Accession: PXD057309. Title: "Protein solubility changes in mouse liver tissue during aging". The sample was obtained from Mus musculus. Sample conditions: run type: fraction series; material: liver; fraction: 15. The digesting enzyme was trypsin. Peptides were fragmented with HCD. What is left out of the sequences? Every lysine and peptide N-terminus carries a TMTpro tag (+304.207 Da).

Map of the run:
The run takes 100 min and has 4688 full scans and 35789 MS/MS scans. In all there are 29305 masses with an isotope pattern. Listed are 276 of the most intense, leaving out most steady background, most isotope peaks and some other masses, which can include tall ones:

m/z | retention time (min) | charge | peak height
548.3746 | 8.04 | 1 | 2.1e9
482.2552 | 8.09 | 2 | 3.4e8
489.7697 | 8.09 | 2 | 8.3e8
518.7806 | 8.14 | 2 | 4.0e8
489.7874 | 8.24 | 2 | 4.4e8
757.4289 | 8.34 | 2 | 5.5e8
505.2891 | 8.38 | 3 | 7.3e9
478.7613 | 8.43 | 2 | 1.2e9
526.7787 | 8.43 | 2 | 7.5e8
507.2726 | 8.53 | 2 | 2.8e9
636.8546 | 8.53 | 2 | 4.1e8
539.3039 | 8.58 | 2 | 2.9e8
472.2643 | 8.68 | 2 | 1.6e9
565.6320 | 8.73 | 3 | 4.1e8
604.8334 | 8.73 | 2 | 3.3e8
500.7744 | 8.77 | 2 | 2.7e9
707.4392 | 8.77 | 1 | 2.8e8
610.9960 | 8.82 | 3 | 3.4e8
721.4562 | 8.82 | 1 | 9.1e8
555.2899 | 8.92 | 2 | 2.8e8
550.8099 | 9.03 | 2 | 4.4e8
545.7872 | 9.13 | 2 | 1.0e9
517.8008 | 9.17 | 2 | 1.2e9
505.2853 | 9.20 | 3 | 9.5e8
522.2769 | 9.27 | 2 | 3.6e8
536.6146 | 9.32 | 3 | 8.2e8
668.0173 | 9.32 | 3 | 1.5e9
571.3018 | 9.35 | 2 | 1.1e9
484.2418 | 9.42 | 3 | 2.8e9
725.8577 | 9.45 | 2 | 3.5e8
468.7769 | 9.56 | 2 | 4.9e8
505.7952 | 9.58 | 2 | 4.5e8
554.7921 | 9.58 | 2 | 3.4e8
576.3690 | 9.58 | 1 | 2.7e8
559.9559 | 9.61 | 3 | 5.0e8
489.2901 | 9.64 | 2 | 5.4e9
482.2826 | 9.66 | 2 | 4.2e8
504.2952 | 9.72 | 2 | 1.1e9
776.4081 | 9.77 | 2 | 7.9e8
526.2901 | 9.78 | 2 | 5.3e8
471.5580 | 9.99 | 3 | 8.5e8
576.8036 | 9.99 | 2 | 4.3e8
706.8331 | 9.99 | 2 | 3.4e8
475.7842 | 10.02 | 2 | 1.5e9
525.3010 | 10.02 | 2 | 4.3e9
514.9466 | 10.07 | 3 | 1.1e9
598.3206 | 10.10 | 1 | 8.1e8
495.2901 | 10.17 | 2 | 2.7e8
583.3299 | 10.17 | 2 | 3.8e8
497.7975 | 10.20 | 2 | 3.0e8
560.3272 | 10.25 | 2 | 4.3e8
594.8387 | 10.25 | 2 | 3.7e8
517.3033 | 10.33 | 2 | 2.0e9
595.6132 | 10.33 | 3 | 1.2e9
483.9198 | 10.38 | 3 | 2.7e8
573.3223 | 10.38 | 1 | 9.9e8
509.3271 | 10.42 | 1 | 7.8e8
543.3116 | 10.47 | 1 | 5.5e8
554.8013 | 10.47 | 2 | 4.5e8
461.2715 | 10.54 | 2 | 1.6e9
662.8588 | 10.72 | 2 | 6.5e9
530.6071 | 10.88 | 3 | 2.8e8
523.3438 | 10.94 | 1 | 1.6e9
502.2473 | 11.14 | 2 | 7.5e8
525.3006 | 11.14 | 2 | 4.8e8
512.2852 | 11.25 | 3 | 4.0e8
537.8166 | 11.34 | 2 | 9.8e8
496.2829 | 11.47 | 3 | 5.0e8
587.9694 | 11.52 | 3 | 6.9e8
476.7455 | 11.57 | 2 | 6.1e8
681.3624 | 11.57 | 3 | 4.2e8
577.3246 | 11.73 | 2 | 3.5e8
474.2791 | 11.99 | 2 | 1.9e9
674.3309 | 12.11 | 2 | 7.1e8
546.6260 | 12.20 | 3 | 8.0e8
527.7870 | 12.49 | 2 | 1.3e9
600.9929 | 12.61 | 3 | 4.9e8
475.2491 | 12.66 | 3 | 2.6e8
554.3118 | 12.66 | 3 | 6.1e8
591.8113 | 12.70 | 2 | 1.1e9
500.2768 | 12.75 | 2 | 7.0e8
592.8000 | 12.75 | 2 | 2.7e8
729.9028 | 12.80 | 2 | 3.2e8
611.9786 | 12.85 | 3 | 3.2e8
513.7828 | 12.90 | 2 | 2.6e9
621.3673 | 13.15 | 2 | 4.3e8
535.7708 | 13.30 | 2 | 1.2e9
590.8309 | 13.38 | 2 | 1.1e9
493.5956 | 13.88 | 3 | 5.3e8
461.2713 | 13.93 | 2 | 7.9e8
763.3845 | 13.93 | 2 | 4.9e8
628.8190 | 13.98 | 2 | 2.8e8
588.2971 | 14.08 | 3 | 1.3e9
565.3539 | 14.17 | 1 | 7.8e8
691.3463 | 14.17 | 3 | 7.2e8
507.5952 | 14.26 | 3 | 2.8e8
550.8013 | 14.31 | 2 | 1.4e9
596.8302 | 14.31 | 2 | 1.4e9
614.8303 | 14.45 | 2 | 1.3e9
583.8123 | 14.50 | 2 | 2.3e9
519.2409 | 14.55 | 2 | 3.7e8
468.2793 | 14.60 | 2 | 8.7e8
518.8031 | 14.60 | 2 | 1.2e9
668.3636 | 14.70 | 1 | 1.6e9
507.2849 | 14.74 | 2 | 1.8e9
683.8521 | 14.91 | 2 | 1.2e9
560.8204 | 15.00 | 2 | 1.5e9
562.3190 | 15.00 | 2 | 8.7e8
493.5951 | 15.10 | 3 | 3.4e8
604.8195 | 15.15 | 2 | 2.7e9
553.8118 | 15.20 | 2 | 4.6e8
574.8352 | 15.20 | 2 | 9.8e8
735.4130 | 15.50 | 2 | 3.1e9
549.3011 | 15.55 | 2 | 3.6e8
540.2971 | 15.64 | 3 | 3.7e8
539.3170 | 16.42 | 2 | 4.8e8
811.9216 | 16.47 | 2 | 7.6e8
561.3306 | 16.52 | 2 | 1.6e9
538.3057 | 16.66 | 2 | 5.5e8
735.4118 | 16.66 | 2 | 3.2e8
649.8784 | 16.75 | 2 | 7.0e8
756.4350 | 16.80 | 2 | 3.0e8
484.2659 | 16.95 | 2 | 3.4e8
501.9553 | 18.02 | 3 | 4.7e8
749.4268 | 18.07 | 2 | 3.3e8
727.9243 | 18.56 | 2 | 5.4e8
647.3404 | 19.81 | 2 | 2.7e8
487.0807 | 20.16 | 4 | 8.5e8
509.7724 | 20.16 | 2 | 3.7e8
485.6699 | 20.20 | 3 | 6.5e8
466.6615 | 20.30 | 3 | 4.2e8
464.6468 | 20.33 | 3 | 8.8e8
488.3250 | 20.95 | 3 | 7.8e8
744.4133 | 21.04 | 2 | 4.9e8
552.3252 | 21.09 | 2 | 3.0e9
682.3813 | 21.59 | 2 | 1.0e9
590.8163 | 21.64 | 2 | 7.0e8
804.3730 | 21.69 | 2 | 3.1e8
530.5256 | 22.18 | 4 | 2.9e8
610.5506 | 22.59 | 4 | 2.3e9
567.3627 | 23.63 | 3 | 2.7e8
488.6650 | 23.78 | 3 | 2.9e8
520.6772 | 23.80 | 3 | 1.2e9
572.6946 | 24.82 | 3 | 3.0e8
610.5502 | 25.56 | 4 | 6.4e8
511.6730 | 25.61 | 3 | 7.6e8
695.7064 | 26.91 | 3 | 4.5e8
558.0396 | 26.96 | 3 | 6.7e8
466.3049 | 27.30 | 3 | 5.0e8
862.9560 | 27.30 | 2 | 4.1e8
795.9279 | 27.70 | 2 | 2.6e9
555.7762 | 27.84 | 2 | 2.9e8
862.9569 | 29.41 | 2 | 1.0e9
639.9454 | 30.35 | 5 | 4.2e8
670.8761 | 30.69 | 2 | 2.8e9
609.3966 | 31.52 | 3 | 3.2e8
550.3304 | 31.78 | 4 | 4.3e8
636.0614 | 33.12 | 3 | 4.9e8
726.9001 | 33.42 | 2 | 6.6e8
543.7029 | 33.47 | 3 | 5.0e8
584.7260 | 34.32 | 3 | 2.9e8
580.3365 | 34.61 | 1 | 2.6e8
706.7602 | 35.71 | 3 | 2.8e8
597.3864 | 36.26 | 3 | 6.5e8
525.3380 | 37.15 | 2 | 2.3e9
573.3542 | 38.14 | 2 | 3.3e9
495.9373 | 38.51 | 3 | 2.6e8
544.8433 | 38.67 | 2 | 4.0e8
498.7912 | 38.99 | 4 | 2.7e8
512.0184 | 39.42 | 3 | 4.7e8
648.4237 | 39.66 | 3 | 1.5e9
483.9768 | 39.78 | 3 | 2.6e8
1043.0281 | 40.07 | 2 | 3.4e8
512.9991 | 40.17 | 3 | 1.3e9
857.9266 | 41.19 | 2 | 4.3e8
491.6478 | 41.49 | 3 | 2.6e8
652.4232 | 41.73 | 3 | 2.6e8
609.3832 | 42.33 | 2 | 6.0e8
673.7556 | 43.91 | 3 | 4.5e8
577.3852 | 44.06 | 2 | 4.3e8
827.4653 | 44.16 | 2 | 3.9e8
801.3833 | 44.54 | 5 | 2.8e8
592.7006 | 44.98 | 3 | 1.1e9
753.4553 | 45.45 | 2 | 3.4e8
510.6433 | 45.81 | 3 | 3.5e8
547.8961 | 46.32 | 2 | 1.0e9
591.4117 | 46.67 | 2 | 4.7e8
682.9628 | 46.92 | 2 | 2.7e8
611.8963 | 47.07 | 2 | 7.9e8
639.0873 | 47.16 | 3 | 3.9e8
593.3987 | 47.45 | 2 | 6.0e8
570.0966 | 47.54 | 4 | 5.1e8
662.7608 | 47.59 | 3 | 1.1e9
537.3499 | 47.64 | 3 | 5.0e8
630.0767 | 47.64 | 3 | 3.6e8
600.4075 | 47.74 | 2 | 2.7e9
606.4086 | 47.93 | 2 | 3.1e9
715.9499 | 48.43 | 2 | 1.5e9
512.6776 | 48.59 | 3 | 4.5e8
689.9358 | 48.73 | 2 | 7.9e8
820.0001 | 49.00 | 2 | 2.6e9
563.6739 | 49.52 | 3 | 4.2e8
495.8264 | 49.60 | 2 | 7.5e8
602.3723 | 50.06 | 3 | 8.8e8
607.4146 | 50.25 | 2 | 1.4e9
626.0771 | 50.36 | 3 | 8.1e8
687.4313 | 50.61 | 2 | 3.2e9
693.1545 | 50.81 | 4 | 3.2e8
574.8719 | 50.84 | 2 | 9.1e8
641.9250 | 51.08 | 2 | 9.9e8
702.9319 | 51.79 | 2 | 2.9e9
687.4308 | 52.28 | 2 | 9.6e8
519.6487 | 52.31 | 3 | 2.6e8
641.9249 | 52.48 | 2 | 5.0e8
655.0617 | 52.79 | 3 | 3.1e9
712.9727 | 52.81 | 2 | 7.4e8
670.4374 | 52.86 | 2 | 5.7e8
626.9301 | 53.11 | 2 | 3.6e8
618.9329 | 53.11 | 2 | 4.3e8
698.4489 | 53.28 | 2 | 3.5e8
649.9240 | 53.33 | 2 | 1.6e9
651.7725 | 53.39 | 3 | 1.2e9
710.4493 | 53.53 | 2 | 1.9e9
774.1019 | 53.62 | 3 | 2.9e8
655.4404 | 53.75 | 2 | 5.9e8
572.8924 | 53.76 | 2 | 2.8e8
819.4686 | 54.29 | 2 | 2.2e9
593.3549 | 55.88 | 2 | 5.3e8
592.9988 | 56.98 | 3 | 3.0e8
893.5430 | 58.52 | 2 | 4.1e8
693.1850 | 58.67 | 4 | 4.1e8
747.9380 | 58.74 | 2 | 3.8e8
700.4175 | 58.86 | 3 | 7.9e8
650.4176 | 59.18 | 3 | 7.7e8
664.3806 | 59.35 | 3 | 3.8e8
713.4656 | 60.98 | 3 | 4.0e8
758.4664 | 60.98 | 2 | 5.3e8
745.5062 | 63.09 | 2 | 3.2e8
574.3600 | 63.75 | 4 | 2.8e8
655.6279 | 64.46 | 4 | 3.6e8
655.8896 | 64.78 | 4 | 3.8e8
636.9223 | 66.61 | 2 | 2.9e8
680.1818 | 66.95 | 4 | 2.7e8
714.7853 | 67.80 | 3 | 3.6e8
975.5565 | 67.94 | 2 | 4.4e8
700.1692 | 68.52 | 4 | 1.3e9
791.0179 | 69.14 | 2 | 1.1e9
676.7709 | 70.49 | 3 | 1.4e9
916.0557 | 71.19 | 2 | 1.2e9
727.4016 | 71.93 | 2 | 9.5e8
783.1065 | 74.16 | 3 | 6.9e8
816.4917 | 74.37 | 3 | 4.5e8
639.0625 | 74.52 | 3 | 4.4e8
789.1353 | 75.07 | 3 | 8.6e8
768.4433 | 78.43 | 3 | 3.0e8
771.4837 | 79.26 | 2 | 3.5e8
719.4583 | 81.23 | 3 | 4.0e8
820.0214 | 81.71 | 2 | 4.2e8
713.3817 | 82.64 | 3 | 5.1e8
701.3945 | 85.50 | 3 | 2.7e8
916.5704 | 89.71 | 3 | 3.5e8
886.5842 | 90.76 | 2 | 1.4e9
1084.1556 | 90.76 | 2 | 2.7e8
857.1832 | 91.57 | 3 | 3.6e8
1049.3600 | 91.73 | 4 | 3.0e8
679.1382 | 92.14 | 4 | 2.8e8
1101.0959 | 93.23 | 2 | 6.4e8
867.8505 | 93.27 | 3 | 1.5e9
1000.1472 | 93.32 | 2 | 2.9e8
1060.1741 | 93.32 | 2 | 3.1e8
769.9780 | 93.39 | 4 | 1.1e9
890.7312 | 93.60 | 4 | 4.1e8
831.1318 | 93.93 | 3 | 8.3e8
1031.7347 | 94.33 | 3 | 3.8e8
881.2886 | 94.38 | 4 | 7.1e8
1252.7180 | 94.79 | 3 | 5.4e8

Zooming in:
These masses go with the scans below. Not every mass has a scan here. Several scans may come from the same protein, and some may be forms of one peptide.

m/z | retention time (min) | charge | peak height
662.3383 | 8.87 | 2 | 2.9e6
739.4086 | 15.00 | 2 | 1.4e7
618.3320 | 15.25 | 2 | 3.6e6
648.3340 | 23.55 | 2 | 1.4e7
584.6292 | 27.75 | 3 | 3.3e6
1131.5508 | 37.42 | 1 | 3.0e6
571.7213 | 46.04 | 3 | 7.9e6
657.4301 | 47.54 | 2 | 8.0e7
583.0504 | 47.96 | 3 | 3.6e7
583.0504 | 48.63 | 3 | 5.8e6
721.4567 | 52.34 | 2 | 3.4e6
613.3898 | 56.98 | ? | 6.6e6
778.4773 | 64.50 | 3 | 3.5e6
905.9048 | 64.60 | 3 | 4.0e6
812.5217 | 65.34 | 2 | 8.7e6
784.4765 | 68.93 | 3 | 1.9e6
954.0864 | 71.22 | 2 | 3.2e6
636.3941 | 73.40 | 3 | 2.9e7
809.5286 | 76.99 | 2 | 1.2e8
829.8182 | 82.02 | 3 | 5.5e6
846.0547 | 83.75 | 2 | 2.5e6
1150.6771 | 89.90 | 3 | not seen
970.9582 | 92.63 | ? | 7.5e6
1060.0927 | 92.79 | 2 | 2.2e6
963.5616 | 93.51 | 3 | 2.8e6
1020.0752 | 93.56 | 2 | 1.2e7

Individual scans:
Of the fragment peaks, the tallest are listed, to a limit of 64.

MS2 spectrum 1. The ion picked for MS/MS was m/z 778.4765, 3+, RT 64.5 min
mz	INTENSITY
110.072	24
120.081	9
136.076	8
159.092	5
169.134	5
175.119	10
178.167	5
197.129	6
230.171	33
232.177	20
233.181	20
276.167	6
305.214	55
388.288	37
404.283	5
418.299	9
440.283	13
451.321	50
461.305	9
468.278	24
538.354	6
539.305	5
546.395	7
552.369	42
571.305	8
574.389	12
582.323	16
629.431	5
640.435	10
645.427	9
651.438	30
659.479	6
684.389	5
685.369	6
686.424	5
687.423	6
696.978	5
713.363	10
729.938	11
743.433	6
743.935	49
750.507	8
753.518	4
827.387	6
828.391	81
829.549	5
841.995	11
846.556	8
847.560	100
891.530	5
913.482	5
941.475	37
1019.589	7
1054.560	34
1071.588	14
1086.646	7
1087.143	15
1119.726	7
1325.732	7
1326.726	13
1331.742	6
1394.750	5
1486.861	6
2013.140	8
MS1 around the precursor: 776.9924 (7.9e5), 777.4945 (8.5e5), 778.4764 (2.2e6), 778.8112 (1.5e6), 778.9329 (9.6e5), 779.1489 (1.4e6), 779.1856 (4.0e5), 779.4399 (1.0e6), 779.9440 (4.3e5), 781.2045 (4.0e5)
Best match: YNMDILKPVVTK
Confidence in the match: 99%
From: Phospholipid-transporting ATPase ABCA1 (Abca1, P41233)
Peak identities: {"451.321": "y1", "552.369": "y2", "651.438": "y3", "750.507": "y4", "847.560": "y5", "640.435": "y6^2", "696.978": "y7^2", "753.518": "y8^2", "468.278": "b1", "582.323": "b2", "713.363": "b3", "828.391": "b4", "941.475": "b5", "1054.560": "b6", "1486.861": "b7", "743.935": "b7^2", "841.995": "b9^2", "891.530": "b10^2", "829.549": "y5-18", "440.283": "a1", "685.369": "a3", "913.482": "a5", "169.134": "int PV-28", "197.129": "int PV", "546.395": "int LK", "629.431": "int KPV", "659.479": "int ILK", "136.076": "immonium Y", "305.214": "tag ion"}

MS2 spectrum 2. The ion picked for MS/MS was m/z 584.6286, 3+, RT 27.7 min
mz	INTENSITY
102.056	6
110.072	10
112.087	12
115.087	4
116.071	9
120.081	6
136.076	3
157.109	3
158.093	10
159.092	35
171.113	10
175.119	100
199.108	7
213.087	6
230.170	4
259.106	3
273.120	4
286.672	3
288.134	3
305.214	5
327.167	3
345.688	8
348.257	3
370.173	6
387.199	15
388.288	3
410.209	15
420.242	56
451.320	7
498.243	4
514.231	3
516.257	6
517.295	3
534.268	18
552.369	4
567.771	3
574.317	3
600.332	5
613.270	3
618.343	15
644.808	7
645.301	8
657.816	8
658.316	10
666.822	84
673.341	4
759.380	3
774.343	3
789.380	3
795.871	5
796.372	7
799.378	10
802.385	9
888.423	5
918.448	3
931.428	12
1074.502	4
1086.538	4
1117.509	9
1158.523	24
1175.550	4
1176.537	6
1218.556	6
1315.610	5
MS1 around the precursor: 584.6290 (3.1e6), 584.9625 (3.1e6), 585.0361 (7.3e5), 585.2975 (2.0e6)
Best match: DPTWEERFPDR
Confidence in the match: 99%
From: All-trans-retinol 13,14-reductase (Retsat, Q64FW2)
Peak identities: {"175.119": "y1", "387.199": "y3", "534.268": "y4", "345.688": "y5^2", "410.209": "y6^2", "567.771": "y8^2", "666.822": "y10^2", "420.242": "b1", "517.295": "b2", "618.343": "b3", "789.380": "b10^2", "157.109": "y1-18", "158.093": "y1-17", "273.120": "y2-17", "370.173": "y3-17", "516.257": "y4-18", "673.341": "y5-17", "802.385": "y6-17", "931.428": "y7-17", "1117.509": "y8-17", "1218.556": "y9-17", "1315.610": "y10-17", "657.816": "y10-18^2", "600.332": "b3-18", "171.113": "int PT-28", "199.108": "int PT", "213.087": "int PD", "288.134": "int TW", "514.231": "int PTWE", "799.378": "int PTWEER", "102.056": "immonium E", "112.087": "immonium R-17", "120.081": "immonium F", "159.092": "immonium W", "305.214": "tag ion", "658.316": "y10-18^2 M+1"}

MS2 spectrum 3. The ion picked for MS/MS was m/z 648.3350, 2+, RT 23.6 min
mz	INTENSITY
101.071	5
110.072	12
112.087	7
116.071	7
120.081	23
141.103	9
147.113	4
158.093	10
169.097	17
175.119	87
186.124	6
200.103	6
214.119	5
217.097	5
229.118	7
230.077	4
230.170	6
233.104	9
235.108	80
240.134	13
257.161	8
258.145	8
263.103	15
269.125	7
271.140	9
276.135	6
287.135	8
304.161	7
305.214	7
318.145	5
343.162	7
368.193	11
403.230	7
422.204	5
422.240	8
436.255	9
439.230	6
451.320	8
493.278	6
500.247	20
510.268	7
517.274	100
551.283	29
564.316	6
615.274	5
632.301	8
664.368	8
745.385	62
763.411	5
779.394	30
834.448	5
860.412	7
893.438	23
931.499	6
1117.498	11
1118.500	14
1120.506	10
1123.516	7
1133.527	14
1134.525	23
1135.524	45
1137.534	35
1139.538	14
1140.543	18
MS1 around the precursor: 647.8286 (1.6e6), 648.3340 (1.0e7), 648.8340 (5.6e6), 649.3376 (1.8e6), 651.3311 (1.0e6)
Best match: MDIDNVER
Confidence in the match: 99%
From: Phospholipid-transporting ATPase ABCA1 (Abca1, P41233)
Peak identities: {"175.119": "y1", "304.161": "y2", "403.230": "y3", "517.274": "y4", "632.301": "y5", "745.385": "y6", "860.412": "y7", "436.255": "b1", "551.283": "b2", "664.368": "b3", "779.394": "b4", "893.438": "b5", "158.093": "y1-17", "287.135": "y2-17", "500.247": "y4-17", "615.274": "y5-17", "186.124": "int NV-28", "214.119": "int NV", "229.118": "int DI", "230.077": "int DN", "343.162": "int IDN", "112.087": "immonium R-17", "305.214": "tag ion"}

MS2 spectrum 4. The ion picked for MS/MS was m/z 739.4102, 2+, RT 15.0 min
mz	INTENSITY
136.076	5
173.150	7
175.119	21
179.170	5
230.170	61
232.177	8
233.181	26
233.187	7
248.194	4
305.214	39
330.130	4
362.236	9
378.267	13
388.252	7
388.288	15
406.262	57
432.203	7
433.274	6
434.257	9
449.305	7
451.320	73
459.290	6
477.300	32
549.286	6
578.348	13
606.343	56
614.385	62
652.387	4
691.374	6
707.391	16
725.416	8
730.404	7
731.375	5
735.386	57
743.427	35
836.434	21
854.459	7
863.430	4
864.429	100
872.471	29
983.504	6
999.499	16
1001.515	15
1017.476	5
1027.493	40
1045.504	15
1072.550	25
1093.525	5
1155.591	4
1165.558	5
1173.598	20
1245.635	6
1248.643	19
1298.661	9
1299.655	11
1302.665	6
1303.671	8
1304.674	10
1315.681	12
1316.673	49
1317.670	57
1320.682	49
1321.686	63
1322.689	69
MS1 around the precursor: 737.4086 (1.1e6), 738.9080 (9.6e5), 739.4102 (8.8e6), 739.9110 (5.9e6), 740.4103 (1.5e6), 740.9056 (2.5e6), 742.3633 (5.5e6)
Best match: TAEEEYK
Confidence in the match: 99%
From: Rho-associated protein kinase 1 (Rock1, P70335)
Peak identities: {"451.320": "y1", "614.385": "y2", "743.427": "y3", "872.471": "y4", "1001.515": "y5", "1072.550": "y6", "406.262": "b1", "477.300": "b2", "606.343": "b3", "735.386": "b4", "864.429": "b5", "1027.493": "b6", "725.416": "y3-18", "854.459": "y4-18", "983.504": "y5-18", "459.290": "b2-18", "378.267": "a1", "449.305": "a2", "578.348": "a3", "707.391": "a4", "836.434": "a5", "999.499": "a6", "730.404": "p-18^2", "330.130": "int AEE", "136.076": "immonium Y", "305.214": "tag ion"}

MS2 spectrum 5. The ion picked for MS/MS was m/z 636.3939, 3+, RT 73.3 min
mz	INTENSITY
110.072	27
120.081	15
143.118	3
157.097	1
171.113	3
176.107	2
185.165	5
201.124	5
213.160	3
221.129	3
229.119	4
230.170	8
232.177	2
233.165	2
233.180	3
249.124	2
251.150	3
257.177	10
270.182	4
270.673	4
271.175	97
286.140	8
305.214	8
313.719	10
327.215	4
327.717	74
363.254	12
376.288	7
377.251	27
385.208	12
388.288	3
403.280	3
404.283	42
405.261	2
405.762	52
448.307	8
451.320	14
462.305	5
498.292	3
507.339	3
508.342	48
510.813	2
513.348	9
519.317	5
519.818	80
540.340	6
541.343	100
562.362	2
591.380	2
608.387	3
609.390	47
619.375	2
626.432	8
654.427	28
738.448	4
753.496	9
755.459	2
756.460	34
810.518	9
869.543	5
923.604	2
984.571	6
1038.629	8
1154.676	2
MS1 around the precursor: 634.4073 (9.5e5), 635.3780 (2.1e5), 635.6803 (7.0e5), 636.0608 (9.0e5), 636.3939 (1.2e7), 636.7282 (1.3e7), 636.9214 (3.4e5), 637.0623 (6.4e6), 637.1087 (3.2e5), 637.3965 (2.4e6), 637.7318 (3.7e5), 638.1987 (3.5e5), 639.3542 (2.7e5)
Best match: VHLVGIDIFTGK
Confidence in the match: 99%
From: Eukaryotic translation initiation factor 5A-1 (Eif5a, P63242) (or a close relative)
Peak identities: {"451.320": "y1", "508.342": "y2", "609.390": "y3", "756.460": "y4", "869.543": "y5", "984.571": "y6", "1154.676": "y8", "404.283": "b1", "541.343": "b2", "271.175": "b2^2", "654.427": "b3", "327.717": "b3^2", "753.496": "b4", "377.251": "b4^2", "810.518": "b5", "405.762": "b5^2", "923.604": "b6", "462.305": "b6^2", "1038.629": "b7", "519.818": "b7^2", "591.380": "y3-18", "738.448": "y4-18", "510.813": "b7-18^2", "376.288": "a1", "513.348": "a2", "626.432": "a3", "143.118": "int GI-28", "157.097": "int VG", "171.113": "int GI", "185.165": "int LV-28", "201.124": "int ID-28", "213.160": "int LV", "221.129": "int FT-28", "229.119": "int ID", "249.124": "int FT", "251.150": "int HL", "270.182": "int LVG", "286.140": "int GID", "385.208": "int VGID", "110.072": "immonium H", "120.081": "immonium F", "305.214": "tag ion"}

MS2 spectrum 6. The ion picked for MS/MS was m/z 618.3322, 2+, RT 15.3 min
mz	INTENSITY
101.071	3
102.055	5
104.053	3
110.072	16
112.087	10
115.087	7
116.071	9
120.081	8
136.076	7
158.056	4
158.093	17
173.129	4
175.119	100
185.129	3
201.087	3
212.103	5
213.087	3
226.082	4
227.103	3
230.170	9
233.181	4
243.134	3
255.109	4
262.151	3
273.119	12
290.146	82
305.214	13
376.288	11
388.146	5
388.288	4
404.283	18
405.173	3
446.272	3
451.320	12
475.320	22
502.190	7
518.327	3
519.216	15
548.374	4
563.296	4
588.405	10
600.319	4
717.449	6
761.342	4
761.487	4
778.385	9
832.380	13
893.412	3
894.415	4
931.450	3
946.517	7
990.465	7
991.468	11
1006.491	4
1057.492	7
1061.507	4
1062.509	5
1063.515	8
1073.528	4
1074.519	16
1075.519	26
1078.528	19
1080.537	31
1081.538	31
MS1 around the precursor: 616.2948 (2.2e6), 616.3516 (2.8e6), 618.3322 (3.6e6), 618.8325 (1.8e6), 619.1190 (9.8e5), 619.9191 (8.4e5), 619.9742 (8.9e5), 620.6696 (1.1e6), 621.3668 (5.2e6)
Best match: VALENDDR
Confidence in the match: 99%
From: Ataxin-2 (Atxn2, O70305)
Peak identities: {"175.119": "y1", "290.146": "y2", "405.173": "y3", "519.216": "y4", "761.342": "y6", "832.380": "y7", "404.283": "b1", "475.320": "b2", "588.405": "b3", "717.449": "b4", "946.517": "b6", "158.093": "y1-17", "273.119": "y2-17", "388.146": "y3-17", "502.190": "y4-17", "376.288": "a1", "185.129": "int AL", "243.134": "int LE", "102.055": "immonium E", "112.087": "immonium R-17", "305.214": "tag ion"}

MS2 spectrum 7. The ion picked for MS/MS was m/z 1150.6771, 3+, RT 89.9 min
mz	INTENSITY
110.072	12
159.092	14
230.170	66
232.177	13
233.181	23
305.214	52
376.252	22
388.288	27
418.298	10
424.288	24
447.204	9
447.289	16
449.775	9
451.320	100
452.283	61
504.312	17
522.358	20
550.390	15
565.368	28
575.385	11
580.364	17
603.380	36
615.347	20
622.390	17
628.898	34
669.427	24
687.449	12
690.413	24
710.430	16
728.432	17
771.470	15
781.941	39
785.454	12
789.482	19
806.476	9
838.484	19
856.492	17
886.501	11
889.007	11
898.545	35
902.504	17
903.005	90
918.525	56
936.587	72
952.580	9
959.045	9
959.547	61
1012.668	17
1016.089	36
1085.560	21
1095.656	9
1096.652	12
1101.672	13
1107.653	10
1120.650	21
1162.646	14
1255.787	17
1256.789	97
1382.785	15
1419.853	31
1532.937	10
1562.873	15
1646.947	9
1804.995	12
Best match: FLGYTEKDLELLYPFKEK
Confidence in the match: 99%
From: Epoxide hydrolase 1 (Ephx1, Q9D379)
Peak identities: {"451.320": "y1", "580.364": "y2", "1012.668": "y3", "1256.789": "y5", "628.898": "y5^2", "1419.853": "y6", "710.430": "y6^2", "1532.937": "y7", "452.283": "b1", "565.368": "b2", "622.390": "b3", "785.454": "b4", "886.501": "b5", "1562.873": "b8", "781.941": "b8^2", "838.484": "b9^2", "1804.995": "b10", "903.005": "b10^2", "959.547": "b11^2", "1016.089": "b12^2", "424.288": "a1", "806.476": "int PFKE", "305.214": "tag ion"}

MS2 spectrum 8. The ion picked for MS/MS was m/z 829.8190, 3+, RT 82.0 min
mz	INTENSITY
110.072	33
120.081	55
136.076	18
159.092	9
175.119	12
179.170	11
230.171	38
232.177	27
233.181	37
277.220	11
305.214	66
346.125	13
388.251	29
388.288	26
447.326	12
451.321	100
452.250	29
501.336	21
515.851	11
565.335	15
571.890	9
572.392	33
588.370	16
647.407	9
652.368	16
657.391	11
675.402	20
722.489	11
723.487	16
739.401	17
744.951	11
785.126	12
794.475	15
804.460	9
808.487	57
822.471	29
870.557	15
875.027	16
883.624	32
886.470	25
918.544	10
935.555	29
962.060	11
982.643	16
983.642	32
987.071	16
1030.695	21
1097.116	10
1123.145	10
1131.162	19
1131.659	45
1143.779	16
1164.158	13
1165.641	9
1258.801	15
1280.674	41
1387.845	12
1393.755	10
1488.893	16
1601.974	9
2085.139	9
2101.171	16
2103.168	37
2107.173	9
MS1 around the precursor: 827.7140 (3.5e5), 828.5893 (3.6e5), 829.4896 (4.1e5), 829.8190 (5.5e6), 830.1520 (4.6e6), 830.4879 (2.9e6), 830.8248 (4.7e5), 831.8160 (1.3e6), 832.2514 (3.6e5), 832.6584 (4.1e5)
Best match: M[+15.9949]LSSFLTEDLFKK
Confidence in the match: 99%
From: Aminopeptidase N (Anpep, P97449)
Peak identities: {"451.321": "y1", "883.624": "y2", "1030.695": "y3", "515.851": "y3^2", "1143.779": "y4", "572.392": "y4^2", "1258.801": "y5", "1387.845": "y6", "1488.893": "y7", "744.951": "y7^2", "1601.974": "y8", "875.027": "y9^2", "918.544": "y10^2", "962.060": "y11^2", "452.250": "b1", "565.335": "b2", "652.368": "b3", "739.401": "b4", "886.470": "b5", "501.336": "b2-64", "588.370": "b3-64", "675.402": "b4-64", "822.471": "b5-64", "935.555": "b6-64", "1165.641": "b8-64", "1280.674": "b9-64", "1393.755": "b10-64", "808.487": "p-64^3", "346.125": "int TED", "120.081": "immonium F", "305.214": "tag ion"}

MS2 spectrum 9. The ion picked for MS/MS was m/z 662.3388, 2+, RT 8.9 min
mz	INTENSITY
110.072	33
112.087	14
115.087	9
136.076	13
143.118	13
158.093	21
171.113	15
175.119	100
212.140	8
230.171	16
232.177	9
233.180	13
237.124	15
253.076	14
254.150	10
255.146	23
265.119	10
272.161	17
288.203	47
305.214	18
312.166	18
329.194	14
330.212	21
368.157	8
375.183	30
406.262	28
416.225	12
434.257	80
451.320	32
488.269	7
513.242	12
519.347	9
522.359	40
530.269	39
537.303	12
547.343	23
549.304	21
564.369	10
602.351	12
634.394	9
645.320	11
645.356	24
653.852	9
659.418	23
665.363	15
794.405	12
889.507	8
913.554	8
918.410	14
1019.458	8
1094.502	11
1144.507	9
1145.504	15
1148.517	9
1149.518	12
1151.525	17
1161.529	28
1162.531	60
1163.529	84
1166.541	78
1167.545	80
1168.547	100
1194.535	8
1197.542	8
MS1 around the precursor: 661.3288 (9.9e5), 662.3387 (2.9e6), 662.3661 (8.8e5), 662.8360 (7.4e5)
Best match: TMQENSGPR
Confidence in the match: 99%
From: Complement C1s-1 subcomponent (C1s2, Q8CFG8) (or a close relative)
Peak identities: {"175.119": "y1", "329.194": "y3", "416.225": "y4", "530.269": "y5", "918.410": "y8", "406.262": "b1", "537.303": "b2", "665.363": "b3", "794.405": "b4", "158.093": "y1-17", "255.146": "y2-17", "312.166": "y3-17", "513.242": "y5-17", "112.087": "immonium R-17", "305.214": "tag ion"}

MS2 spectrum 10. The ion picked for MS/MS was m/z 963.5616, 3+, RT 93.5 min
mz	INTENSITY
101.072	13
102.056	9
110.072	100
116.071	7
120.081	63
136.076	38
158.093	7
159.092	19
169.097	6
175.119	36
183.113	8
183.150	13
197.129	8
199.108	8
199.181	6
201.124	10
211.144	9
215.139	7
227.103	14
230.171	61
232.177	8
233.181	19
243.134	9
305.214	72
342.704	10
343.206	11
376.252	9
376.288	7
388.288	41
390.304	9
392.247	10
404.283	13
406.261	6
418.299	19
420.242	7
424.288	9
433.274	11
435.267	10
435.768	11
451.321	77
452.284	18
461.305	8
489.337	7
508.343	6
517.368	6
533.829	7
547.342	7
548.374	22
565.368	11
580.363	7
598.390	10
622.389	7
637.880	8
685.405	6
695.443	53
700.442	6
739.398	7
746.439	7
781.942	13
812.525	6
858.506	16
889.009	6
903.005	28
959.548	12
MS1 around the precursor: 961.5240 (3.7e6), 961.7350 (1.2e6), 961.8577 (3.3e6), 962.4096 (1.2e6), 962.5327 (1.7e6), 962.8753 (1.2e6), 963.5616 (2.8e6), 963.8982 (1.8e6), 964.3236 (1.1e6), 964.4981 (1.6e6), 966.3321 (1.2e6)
Relative to scan 7, this peptide measures about 561.35 Da lighter. Shared peaks include that scan's b1, b2, b3, b8^2, b10^2, b11^2 and y1. Moved by the same mass: that scan's y5 to 695.443 (y3 here), y6 to 858.506 (y4 here).
Best match: FLGYTEKDLELLYPFK
Confidence in the match: 98%
From: Epoxide hydrolase 1 (Ephx1, Q9D379)
Peak identities: {"451.321": "y1", "598.390": "y2", "695.443": "y3", "858.506": "y4", "452.284": "b1", "565.368": "b2", "622.389": "b3", "781.942": "b8^2", "903.005": "b10^2", "959.548": "b11^2", "424.288": "a1", "102.056": "immonium E", "120.081": "immonium F", "136.076": "immonium Y", "305.214": "tag ion"}

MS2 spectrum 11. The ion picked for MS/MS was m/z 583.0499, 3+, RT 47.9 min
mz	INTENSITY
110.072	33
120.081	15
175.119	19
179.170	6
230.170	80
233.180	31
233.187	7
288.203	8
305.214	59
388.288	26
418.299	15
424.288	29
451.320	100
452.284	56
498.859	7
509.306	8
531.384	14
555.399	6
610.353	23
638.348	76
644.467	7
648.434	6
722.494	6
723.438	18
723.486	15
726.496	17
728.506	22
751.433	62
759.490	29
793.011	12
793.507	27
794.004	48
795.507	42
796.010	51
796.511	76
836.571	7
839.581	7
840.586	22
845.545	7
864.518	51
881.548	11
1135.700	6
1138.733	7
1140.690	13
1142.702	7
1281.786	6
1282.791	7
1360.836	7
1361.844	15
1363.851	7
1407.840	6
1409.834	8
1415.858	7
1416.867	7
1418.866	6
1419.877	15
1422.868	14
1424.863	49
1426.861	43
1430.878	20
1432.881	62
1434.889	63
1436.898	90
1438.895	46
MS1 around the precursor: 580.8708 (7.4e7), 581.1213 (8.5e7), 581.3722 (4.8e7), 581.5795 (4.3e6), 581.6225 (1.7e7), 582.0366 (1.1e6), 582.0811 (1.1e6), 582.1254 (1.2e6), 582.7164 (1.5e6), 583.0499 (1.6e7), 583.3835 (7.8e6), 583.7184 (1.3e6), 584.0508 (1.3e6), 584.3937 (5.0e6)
Best match: FLEGKIK
Confidence in the match: 40%
Other candidates: FVEAIKK (20%)
Peak identities under the best match: {"451.320": "y1", "498.859": "y3^2", "648.434": "y6^2", "452.284": "b1", "751.433": "b4", "424.288": "a1", "723.438": "a4", "120.081": "immonium F", "305.214": "tag ion"}

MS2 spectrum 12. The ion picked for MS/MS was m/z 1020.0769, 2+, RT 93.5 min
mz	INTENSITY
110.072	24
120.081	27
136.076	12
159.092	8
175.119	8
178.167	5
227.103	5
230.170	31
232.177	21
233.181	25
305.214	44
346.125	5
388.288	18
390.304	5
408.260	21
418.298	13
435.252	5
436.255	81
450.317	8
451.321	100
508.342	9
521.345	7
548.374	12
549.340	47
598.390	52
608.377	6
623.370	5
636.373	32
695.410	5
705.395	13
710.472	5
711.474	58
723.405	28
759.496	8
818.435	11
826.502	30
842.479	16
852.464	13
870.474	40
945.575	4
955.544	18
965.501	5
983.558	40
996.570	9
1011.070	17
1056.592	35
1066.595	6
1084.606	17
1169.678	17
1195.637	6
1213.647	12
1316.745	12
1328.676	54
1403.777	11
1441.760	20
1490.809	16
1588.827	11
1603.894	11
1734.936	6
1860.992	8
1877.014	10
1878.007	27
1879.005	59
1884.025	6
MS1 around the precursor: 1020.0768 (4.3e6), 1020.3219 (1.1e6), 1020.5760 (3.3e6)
Best match: MLSSFLTEDLFK
Confidence in the match: 99%
From: Aminopeptidase N (Anpep, P97449)
Peak identities: {"451.321": "y1", "598.390": "y2", "711.474": "y3", "826.502": "y4", "955.544": "y5", "1056.592": "y6", "1169.678": "y7", "1316.745": "y8", "1403.777": "y9", "1490.809": "y10", "1603.894": "y11", "436.255": "b1", "549.340": "b2", "636.373": "b3", "723.405": "b4", "870.474": "b5", "983.558": "b6", "1084.606": "b7", "1213.647": "b8", "1328.676": "b9", "1441.760": "b10", "1588.827": "b11", "705.395": "b4-18", "852.464": "b5-18", "1066.595": "b7-18", "1195.637": "b8-18", "408.260": "a1", "521.345": "a2", "608.377": "a3", "695.410": "a4", "842.479": "a5", "1011.070": "p-18^2", "346.125": "int TED", "120.081": "immonium F", "305.214": "tag ion"}

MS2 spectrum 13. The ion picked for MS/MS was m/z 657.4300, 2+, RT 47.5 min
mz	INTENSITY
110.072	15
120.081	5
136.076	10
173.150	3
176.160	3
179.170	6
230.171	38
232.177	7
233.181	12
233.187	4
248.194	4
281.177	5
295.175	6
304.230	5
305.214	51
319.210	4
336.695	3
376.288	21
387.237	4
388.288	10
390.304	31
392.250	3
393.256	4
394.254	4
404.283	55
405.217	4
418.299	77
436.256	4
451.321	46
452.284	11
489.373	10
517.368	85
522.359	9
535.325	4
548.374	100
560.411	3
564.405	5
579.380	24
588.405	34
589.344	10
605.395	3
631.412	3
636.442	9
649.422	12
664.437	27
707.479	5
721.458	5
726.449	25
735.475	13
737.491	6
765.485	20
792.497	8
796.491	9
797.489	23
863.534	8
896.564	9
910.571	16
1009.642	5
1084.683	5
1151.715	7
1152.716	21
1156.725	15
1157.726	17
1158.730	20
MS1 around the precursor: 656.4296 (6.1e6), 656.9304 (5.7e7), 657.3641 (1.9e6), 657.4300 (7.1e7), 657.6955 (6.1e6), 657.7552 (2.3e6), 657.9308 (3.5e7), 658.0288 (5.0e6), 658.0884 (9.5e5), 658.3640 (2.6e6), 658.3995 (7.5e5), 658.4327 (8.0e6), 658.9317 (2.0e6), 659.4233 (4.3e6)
Best match: VLAFGAK
Confidence in the match: 90%
Peak identities: {"451.321": "y1", "522.359": "y2", "579.380": "y3", "726.449": "y4", "797.489": "y5", "910.571": "y6", "404.283": "b1", "517.368": "b2", "588.405": "b3", "735.475": "b4", "792.497": "b5", "863.534": "b6", "376.288": "a1", "489.373": "a2", "560.411": "a3", "707.479": "a4", "120.081": "immonium F", "305.214": "tag ion"}

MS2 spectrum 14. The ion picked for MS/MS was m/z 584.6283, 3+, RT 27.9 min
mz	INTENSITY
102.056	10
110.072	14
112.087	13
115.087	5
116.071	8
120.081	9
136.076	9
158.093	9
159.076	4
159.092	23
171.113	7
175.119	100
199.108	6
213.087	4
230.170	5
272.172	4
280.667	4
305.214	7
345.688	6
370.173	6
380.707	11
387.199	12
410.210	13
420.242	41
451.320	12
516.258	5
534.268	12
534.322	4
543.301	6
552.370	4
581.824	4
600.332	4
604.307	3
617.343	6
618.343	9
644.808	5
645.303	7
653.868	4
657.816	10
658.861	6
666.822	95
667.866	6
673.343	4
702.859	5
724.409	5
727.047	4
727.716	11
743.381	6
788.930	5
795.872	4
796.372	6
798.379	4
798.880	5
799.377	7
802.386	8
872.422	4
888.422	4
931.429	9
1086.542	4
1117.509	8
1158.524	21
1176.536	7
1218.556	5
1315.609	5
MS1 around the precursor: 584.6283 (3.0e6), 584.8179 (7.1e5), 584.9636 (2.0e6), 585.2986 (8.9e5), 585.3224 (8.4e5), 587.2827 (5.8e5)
The same precursor as scan 2 and at about the same time. The peaks in common include scan 2's b1, b3, y1, y3, y4, y5^2, y6^2 and y10^2.
Best match: DPTWEERFPDR
Confidence in the match: 99%
From: All-trans-retinol 13,14-reductase (Retsat, Q64FW2)
Peak identities: {"175.119": "y1", "387.199": "y3", "534.268": "y4", "345.688": "y5^2", "410.210": "y6^2", "666.822": "y10^2", "420.242": "b1", "618.343": "b3", "158.093": "y1-17", "370.173": "y3-17", "516.258": "y4-18", "673.343": "y5-17", "802.386": "y6-17", "931.429": "y7-17", "1117.509": "y8-17", "1218.556": "y9-17", "1315.609": "y10-17", "657.816": "y10-18^2", "600.332": "b3-18", "171.113": "int PT-28", "199.108": "int PT", "213.087": "int PD", "799.377": "int PTWEER", "102.056": "immonium E", "112.087": "immonium R-17", "120.081": "immonium F", "159.092": "immonium W", "305.214": "tag ion"}

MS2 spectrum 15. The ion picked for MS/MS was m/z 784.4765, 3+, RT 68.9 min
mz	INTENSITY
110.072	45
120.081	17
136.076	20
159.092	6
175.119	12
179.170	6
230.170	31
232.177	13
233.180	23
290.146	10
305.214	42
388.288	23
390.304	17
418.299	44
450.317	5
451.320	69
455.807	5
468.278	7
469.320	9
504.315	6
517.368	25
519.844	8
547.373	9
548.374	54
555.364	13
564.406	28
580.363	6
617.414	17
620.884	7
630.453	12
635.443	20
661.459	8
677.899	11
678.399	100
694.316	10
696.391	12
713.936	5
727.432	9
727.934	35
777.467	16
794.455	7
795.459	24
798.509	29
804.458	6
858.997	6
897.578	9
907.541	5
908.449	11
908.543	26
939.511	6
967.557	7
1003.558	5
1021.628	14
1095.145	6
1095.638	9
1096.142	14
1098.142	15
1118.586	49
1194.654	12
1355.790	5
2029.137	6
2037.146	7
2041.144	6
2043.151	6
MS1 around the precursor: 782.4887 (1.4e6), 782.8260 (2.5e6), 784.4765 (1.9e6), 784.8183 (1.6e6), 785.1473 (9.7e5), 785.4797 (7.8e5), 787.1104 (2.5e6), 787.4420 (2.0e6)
Best match: KTVTAMDVVYALK
Confidence in the match: 90%
From: Histone H4 (H4c1, P62806)
Peak identities: {"451.320": "y1", "564.406": "y2", "635.443": "y3", "798.509": "y4", "897.578": "y5", "469.320": "b3^2", "519.844": "b4^2", "555.364": "b5^2", "620.884": "b6^2", "1355.790": "b7", "678.399": "b7^2", "727.934": "b8^2", "777.467": "b9^2", "858.997": "b10^2", "136.076": "immonium Y", "305.214": "tag ion"}

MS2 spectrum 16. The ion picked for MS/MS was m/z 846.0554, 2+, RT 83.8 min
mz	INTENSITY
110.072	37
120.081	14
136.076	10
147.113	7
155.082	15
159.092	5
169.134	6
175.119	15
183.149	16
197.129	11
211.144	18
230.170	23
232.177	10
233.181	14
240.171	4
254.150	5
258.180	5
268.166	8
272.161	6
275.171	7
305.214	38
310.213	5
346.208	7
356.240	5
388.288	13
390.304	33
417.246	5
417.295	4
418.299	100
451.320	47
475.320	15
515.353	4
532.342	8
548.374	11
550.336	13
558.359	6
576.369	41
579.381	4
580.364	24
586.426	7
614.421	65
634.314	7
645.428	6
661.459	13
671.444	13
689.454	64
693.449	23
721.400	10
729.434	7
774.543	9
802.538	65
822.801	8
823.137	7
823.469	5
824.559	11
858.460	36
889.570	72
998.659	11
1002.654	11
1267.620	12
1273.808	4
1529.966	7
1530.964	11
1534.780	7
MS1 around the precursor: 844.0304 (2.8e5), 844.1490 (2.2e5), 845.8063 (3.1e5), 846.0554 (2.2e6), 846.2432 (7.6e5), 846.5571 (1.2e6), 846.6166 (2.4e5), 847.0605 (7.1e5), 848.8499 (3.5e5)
Best match: LGTLLPVIEK
Confidence in the match: 99%
From: Small subunit processome component 20 homolog (Utp20, Q5XG71)
Peak identities: {"451.320": "y1", "580.364": "y2", "693.449": "y3", "889.570": "y5", "1002.654": "y6", "1273.808": "y9", "418.299": "b1", "475.320": "b2", "576.369": "b3", "689.454": "b4", "802.538": "b5", "998.659": "b7", "558.359": "b3-18", "671.444": "b4-18", "390.304": "a1", "548.374": "a3", "661.459": "a4", "774.543": "a5", "169.134": "int PV-28", "183.149": "int LP-28", "197.129": "int PV", "211.144": "int LP", "254.150": "int GTL-18", "272.161": "int GTL", "310.213": "int LPV", "305.214": "tag ion"}

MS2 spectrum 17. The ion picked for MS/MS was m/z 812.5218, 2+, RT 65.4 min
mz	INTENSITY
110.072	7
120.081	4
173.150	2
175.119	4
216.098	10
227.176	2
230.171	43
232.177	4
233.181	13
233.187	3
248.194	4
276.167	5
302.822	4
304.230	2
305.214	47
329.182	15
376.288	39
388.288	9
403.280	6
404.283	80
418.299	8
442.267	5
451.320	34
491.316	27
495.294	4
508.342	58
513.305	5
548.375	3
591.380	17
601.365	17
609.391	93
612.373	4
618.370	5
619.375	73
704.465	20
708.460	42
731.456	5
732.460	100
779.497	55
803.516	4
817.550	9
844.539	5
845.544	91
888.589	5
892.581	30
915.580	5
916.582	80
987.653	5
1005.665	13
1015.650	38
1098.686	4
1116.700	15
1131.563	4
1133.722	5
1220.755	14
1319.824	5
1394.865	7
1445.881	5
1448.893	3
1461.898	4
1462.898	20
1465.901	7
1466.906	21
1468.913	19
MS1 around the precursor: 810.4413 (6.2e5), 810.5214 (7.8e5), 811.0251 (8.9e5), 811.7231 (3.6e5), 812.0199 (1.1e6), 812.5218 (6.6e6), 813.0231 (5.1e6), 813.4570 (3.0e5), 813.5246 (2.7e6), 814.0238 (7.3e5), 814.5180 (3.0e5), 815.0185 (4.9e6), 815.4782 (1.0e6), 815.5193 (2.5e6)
Best match: VSQLLAVTGK
Confidence in the match: 99%
From: Isoform 2 of Core-binding factor subunit beta (Cbfb, Q08024-2)
Peak identities: {"451.320": "y1", "508.342": "y2", "609.391": "y3", "708.460": "y4", "779.497": "y5", "892.581": "y6", "1005.665": "y7", "1133.722": "y8", "1220.755": "y9", "404.283": "b1", "491.316": "b2", "619.375": "b3", "732.460": "b4", "845.544": "b5", "916.582": "b6", "1015.650": "b7", "1116.700": "b8", "987.653": "y7-18", "601.365": "b3-18", "1098.686": "b8-18", "376.288": "a1", "591.380": "a3", "704.465": "a4", "817.550": "a5", "888.589": "a6", "803.516": "p-18^2", "216.098": "int SQ", "227.176": "int LL", "329.182": "int SQL", "442.267": "int SQLL", "305.214": "tag ion"}

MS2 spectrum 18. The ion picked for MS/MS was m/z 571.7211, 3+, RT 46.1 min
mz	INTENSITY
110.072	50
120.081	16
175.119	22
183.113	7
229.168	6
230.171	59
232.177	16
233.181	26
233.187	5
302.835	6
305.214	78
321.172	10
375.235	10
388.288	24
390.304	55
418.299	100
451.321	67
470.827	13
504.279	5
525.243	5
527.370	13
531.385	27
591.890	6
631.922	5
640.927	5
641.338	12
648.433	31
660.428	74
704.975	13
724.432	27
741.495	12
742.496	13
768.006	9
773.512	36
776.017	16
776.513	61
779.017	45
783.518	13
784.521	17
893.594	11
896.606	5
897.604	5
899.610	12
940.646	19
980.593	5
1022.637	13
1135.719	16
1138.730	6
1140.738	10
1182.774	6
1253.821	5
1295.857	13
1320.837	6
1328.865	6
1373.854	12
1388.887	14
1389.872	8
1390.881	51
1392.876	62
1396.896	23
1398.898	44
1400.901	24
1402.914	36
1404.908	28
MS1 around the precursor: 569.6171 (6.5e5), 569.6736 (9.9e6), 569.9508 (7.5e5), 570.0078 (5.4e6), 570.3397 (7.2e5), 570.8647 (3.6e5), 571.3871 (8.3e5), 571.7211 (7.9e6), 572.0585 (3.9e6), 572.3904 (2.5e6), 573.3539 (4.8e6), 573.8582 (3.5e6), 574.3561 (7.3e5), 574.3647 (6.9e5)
Best match: ILEIGKK
Confidence in the match: 99%
From: TATA-box binding protein associated factor 4 (Taf4, E9QAP7)
Peak identities: {"451.321": "y1", "940.646": "y3", "470.827": "y3^2", "527.370": "y4^2", "1182.774": "y5", "591.890": "y5^2", "1295.857": "y6", "648.433": "y6^2", "418.299": "b1", "531.385": "b2", "660.428": "b3", "773.512": "b4", "631.922": "b6^2", "390.304": "a1", "305.214": "tag ion"}

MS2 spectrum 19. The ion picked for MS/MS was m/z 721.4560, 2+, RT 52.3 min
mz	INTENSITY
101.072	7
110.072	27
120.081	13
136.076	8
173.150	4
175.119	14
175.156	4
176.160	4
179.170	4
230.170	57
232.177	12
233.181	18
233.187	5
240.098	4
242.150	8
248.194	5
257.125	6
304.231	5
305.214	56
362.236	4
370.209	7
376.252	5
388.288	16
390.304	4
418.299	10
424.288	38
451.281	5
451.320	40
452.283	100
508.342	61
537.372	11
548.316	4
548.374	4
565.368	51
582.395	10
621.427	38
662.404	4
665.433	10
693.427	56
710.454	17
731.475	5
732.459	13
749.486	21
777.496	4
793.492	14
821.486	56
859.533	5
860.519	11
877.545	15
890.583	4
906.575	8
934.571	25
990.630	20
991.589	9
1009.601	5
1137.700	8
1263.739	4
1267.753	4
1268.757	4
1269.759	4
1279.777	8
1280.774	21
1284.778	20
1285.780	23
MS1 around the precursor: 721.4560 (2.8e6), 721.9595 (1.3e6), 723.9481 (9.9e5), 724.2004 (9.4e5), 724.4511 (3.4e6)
Best match: FLQQLGK
Confidence in the match: 99%
From: Tyrosine-protein kinase JAK2 (Jak2, Q62120)
Peak identities: {"451.320": "y1", "508.342": "y2", "621.427": "y3", "749.486": "y4", "877.545": "y5", "990.630": "y6", "452.283": "b1", "565.368": "b2", "693.427": "b3", "821.486": "b4", "934.571": "b5", "991.589": "b6", "731.475": "y4-18", "732.459": "y4-17", "860.519": "y5-17", "424.288": "a1", "537.372": "a2", "665.433": "a3", "793.492": "a4", "906.575": "a5", "242.150": "int LQ", "257.125": "int QQ", "370.209": "int LQQ", "101.072": "immonium Q", "120.081": "immonium F", "305.214": "tag ion"}

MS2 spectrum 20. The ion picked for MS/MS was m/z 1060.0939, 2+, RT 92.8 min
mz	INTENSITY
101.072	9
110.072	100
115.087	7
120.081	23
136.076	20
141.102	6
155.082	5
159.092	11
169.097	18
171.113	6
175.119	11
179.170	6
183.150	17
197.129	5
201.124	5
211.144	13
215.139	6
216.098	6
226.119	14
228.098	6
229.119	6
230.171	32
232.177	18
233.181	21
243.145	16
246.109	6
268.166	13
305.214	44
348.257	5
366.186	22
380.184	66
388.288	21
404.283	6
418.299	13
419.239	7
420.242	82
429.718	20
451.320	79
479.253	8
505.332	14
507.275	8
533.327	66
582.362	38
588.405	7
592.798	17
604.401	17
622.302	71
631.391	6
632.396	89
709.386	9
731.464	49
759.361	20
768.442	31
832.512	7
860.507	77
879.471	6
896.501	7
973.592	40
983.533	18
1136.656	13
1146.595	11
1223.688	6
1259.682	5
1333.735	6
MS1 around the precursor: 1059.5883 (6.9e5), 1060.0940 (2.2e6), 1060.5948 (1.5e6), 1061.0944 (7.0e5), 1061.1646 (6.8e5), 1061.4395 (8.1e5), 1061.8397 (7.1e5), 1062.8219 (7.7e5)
Best match: DLVVELYSQWMK
Confidence in the match: 99%
From: Aminopeptidase N (Anpep, P97449)
Peak identities: {"451.320": "y1", "582.362": "y2", "768.442": "y3", "896.501": "y4", "983.533": "y5", "1146.595": "y6", "1259.682": "y7", "420.242": "b1", "533.327": "b2", "632.396": "b3", "731.464": "b4", "860.507": "b5", "973.592": "b6", "1136.656": "b7", "1223.688": "b8", "879.471": "y4-17", "1333.735": "b9-18", "505.332": "a2", "604.401": "a3", "832.512": "a5", "201.124": "int VE-28", "216.098": "int SQ", "229.119": "int VE", "101.072": "immonium Q", "136.076": "immonium Y", "159.092": "immonium W", "305.214": "tag ion"}

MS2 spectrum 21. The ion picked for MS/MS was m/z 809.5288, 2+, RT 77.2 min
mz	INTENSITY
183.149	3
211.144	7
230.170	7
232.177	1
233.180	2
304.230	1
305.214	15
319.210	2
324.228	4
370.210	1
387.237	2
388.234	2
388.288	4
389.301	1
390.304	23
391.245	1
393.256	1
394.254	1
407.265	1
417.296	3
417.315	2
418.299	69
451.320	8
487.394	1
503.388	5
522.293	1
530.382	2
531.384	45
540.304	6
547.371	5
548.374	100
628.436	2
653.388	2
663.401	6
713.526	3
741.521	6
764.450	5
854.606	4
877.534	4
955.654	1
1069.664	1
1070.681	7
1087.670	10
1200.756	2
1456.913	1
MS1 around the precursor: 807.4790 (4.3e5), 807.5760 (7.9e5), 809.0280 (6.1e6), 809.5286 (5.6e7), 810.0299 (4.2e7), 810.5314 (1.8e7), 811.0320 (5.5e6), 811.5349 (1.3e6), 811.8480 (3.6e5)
Best match: IIPLLTDPK
Confidence in the match: 99%
From: Epoxide hydrolase 1 (Ephx1, Q9D379)
Peak identities: {"451.320": "y1", "548.374": "y2", "663.401": "y3", "764.450": "y4", "877.534": "y5", "1087.670": "y7", "1200.756": "y8", "418.299": "b1", "531.384": "b2", "628.436": "b3", "741.521": "b4", "854.606": "b5", "955.654": "b6", "1070.681": "b7", "1069.664": "y7-18", "390.304": "a1", "503.388": "a2", "713.526": "a4", "183.149": "int IP-28", "211.144": "int IP", "324.228": "int IPL", "540.304": "int PLLTD", "305.214": "tag ion"}

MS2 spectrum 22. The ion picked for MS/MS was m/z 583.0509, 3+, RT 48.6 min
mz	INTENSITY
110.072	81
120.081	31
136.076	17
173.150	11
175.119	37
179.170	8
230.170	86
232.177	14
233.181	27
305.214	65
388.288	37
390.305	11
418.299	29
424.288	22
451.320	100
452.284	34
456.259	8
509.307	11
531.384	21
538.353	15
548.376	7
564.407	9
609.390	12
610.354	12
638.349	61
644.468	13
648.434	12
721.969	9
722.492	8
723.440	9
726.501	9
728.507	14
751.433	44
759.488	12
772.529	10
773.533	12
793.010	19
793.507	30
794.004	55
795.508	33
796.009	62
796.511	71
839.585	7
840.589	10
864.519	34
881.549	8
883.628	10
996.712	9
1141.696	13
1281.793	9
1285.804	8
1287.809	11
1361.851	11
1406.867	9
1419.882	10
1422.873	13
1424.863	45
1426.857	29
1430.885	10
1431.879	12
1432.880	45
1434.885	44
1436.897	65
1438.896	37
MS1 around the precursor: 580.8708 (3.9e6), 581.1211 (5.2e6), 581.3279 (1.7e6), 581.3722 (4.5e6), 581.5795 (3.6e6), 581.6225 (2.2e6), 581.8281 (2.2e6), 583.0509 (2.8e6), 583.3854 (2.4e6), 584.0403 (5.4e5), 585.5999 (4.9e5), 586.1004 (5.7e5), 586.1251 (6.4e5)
Best match: FLEGKIK
Confidence in the match: 30%
Other candidates: FVEAIKK (30%)
Peak identities under the best match: {"451.320": "y1", "564.407": "y2", "996.712": "y3", "648.434": "y6^2", "452.284": "b1", "751.433": "b4", "424.288": "a1", "723.440": "a4", "120.081": "immonium F", "305.214": "tag ion"}

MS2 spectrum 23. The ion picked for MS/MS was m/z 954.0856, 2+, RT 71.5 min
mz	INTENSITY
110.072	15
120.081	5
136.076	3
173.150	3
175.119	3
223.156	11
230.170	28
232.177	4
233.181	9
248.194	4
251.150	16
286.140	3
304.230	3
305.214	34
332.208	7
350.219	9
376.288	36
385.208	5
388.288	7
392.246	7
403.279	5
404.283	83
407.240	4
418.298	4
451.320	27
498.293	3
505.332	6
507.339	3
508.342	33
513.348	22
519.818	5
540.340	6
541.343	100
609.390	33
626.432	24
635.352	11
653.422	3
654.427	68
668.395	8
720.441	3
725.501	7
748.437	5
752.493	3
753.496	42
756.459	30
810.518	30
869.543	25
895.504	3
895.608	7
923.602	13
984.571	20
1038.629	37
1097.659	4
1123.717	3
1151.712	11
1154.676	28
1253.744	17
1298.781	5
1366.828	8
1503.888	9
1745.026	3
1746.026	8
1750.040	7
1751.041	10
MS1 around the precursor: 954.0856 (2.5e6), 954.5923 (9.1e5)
Same neutral mass as scan 5, at another charge, but 2 min earlier. Shared peaks include scan 5's b7^2, y1, y2, y3, y4, y5, y6 and y8.
Best match: VHLVGIDIFTGK
Confidence in the match: 99%
From: Eukaryotic translation initiation factor 5A-1 (Eif5a, P63242) (or a close relative)
Peak identities: {"451.320": "y1", "508.342": "y2", "609.390": "y3", "756.459": "y4", "869.543": "y5", "984.571": "y6", "1097.659": "y7", "1154.676": "y8", "1253.744": "y9", "1366.828": "y10", "1503.888": "y11", "404.283": "b1", "541.343": "b2", "654.427": "b3", "753.496": "b4", "810.518": "b5", "923.602": "b6", "1038.629": "b7", "519.818": "b7^2", "1151.712": "b8", "1298.781": "b9", "376.288": "a1", "513.348": "a2", "626.432": "a3", "725.501": "a4", "895.608": "a6", "1123.717": "a8", "223.156": "int HL-28", "251.150": "int HL", "286.140": "int GID", "350.219": "int HLV", "385.208": "int VGID", "407.240": "int HLVG", "110.072": "immonium H", "120.081": "immonium F", "305.214": "tag ion"}

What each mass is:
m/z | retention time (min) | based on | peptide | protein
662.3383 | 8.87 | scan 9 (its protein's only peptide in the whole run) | TMQENSGPR | C1s2 (or a close relative) (rests on one peptide)
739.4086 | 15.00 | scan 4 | TAEEEYK | Rock1
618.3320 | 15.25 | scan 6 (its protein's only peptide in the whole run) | VALENDDR | Atxn2 (rests on one peptide)
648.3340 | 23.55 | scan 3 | MDIDNVER | Abca1
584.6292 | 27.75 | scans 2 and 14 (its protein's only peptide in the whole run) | DPTWEERFPDR | Retsat (rests on one peptide)
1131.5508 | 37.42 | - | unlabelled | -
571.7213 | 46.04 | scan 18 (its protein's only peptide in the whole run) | ILEIGKK | Taf4 (rests on one peptide)
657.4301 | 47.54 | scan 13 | VLAFGAK | -
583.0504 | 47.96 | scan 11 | FLEGKIK (only a guess) | -
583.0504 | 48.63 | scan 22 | FLEGKIK (only a guess) | -
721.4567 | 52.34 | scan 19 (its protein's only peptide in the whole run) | FLQQLGK | Jak2 (rests on one peptide)
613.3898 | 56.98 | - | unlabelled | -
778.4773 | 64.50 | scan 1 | YNMDILKPVVTK | Abca1
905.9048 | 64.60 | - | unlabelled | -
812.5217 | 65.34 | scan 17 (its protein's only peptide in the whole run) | VSQLLAVTGK | Cbfb (rests on one peptide)
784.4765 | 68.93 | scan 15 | KTVTAMDVVYALK | H4c1
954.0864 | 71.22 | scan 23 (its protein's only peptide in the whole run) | VHLVGIDIFTGK | Eif5a (or a close relative) (rests on one peptide)
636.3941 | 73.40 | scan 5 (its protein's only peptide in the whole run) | VHLVGIDIFTGK | Eif5a (or a close relative) (rests on one peptide)
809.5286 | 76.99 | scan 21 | IIPLLTDPK | Ephx1
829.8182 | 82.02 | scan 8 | M[+15.9949]LSSFLTEDLFKK | Anpep
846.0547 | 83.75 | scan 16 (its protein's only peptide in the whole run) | LGTLLPVIEK | Utp20 (rests on one peptide)
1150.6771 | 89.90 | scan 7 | FLGYTEKDLELLYPFKEK | Ephx1
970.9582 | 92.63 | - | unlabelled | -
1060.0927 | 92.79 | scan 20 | DLVVELYSQWMK | Anpep
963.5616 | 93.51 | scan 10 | FLGYTEKDLELLYPFK | Ephx1
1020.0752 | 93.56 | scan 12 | MLSSFLTEDLFK | Anpep

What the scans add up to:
- Scans 1 and 3: 2 peptides of Phospholipid-transporting ATPase ABCA1 (Abca1, P41233). These scans cover residues 231-242 and 558-565 of its 2261 residues.
- Scans 7, 10 and 21: 3 peptides of Epoxide hydrolase 1 (Ephx1, Q9D379). These scans cover residues 160-168 and 271-288 of its 455 residues.
- Scans 8, 12 and 20: 3 peptides of Aminopeptidase N (Anpep, P97449). These scans cover residues 485-497 and 769-780 of its 966 residues.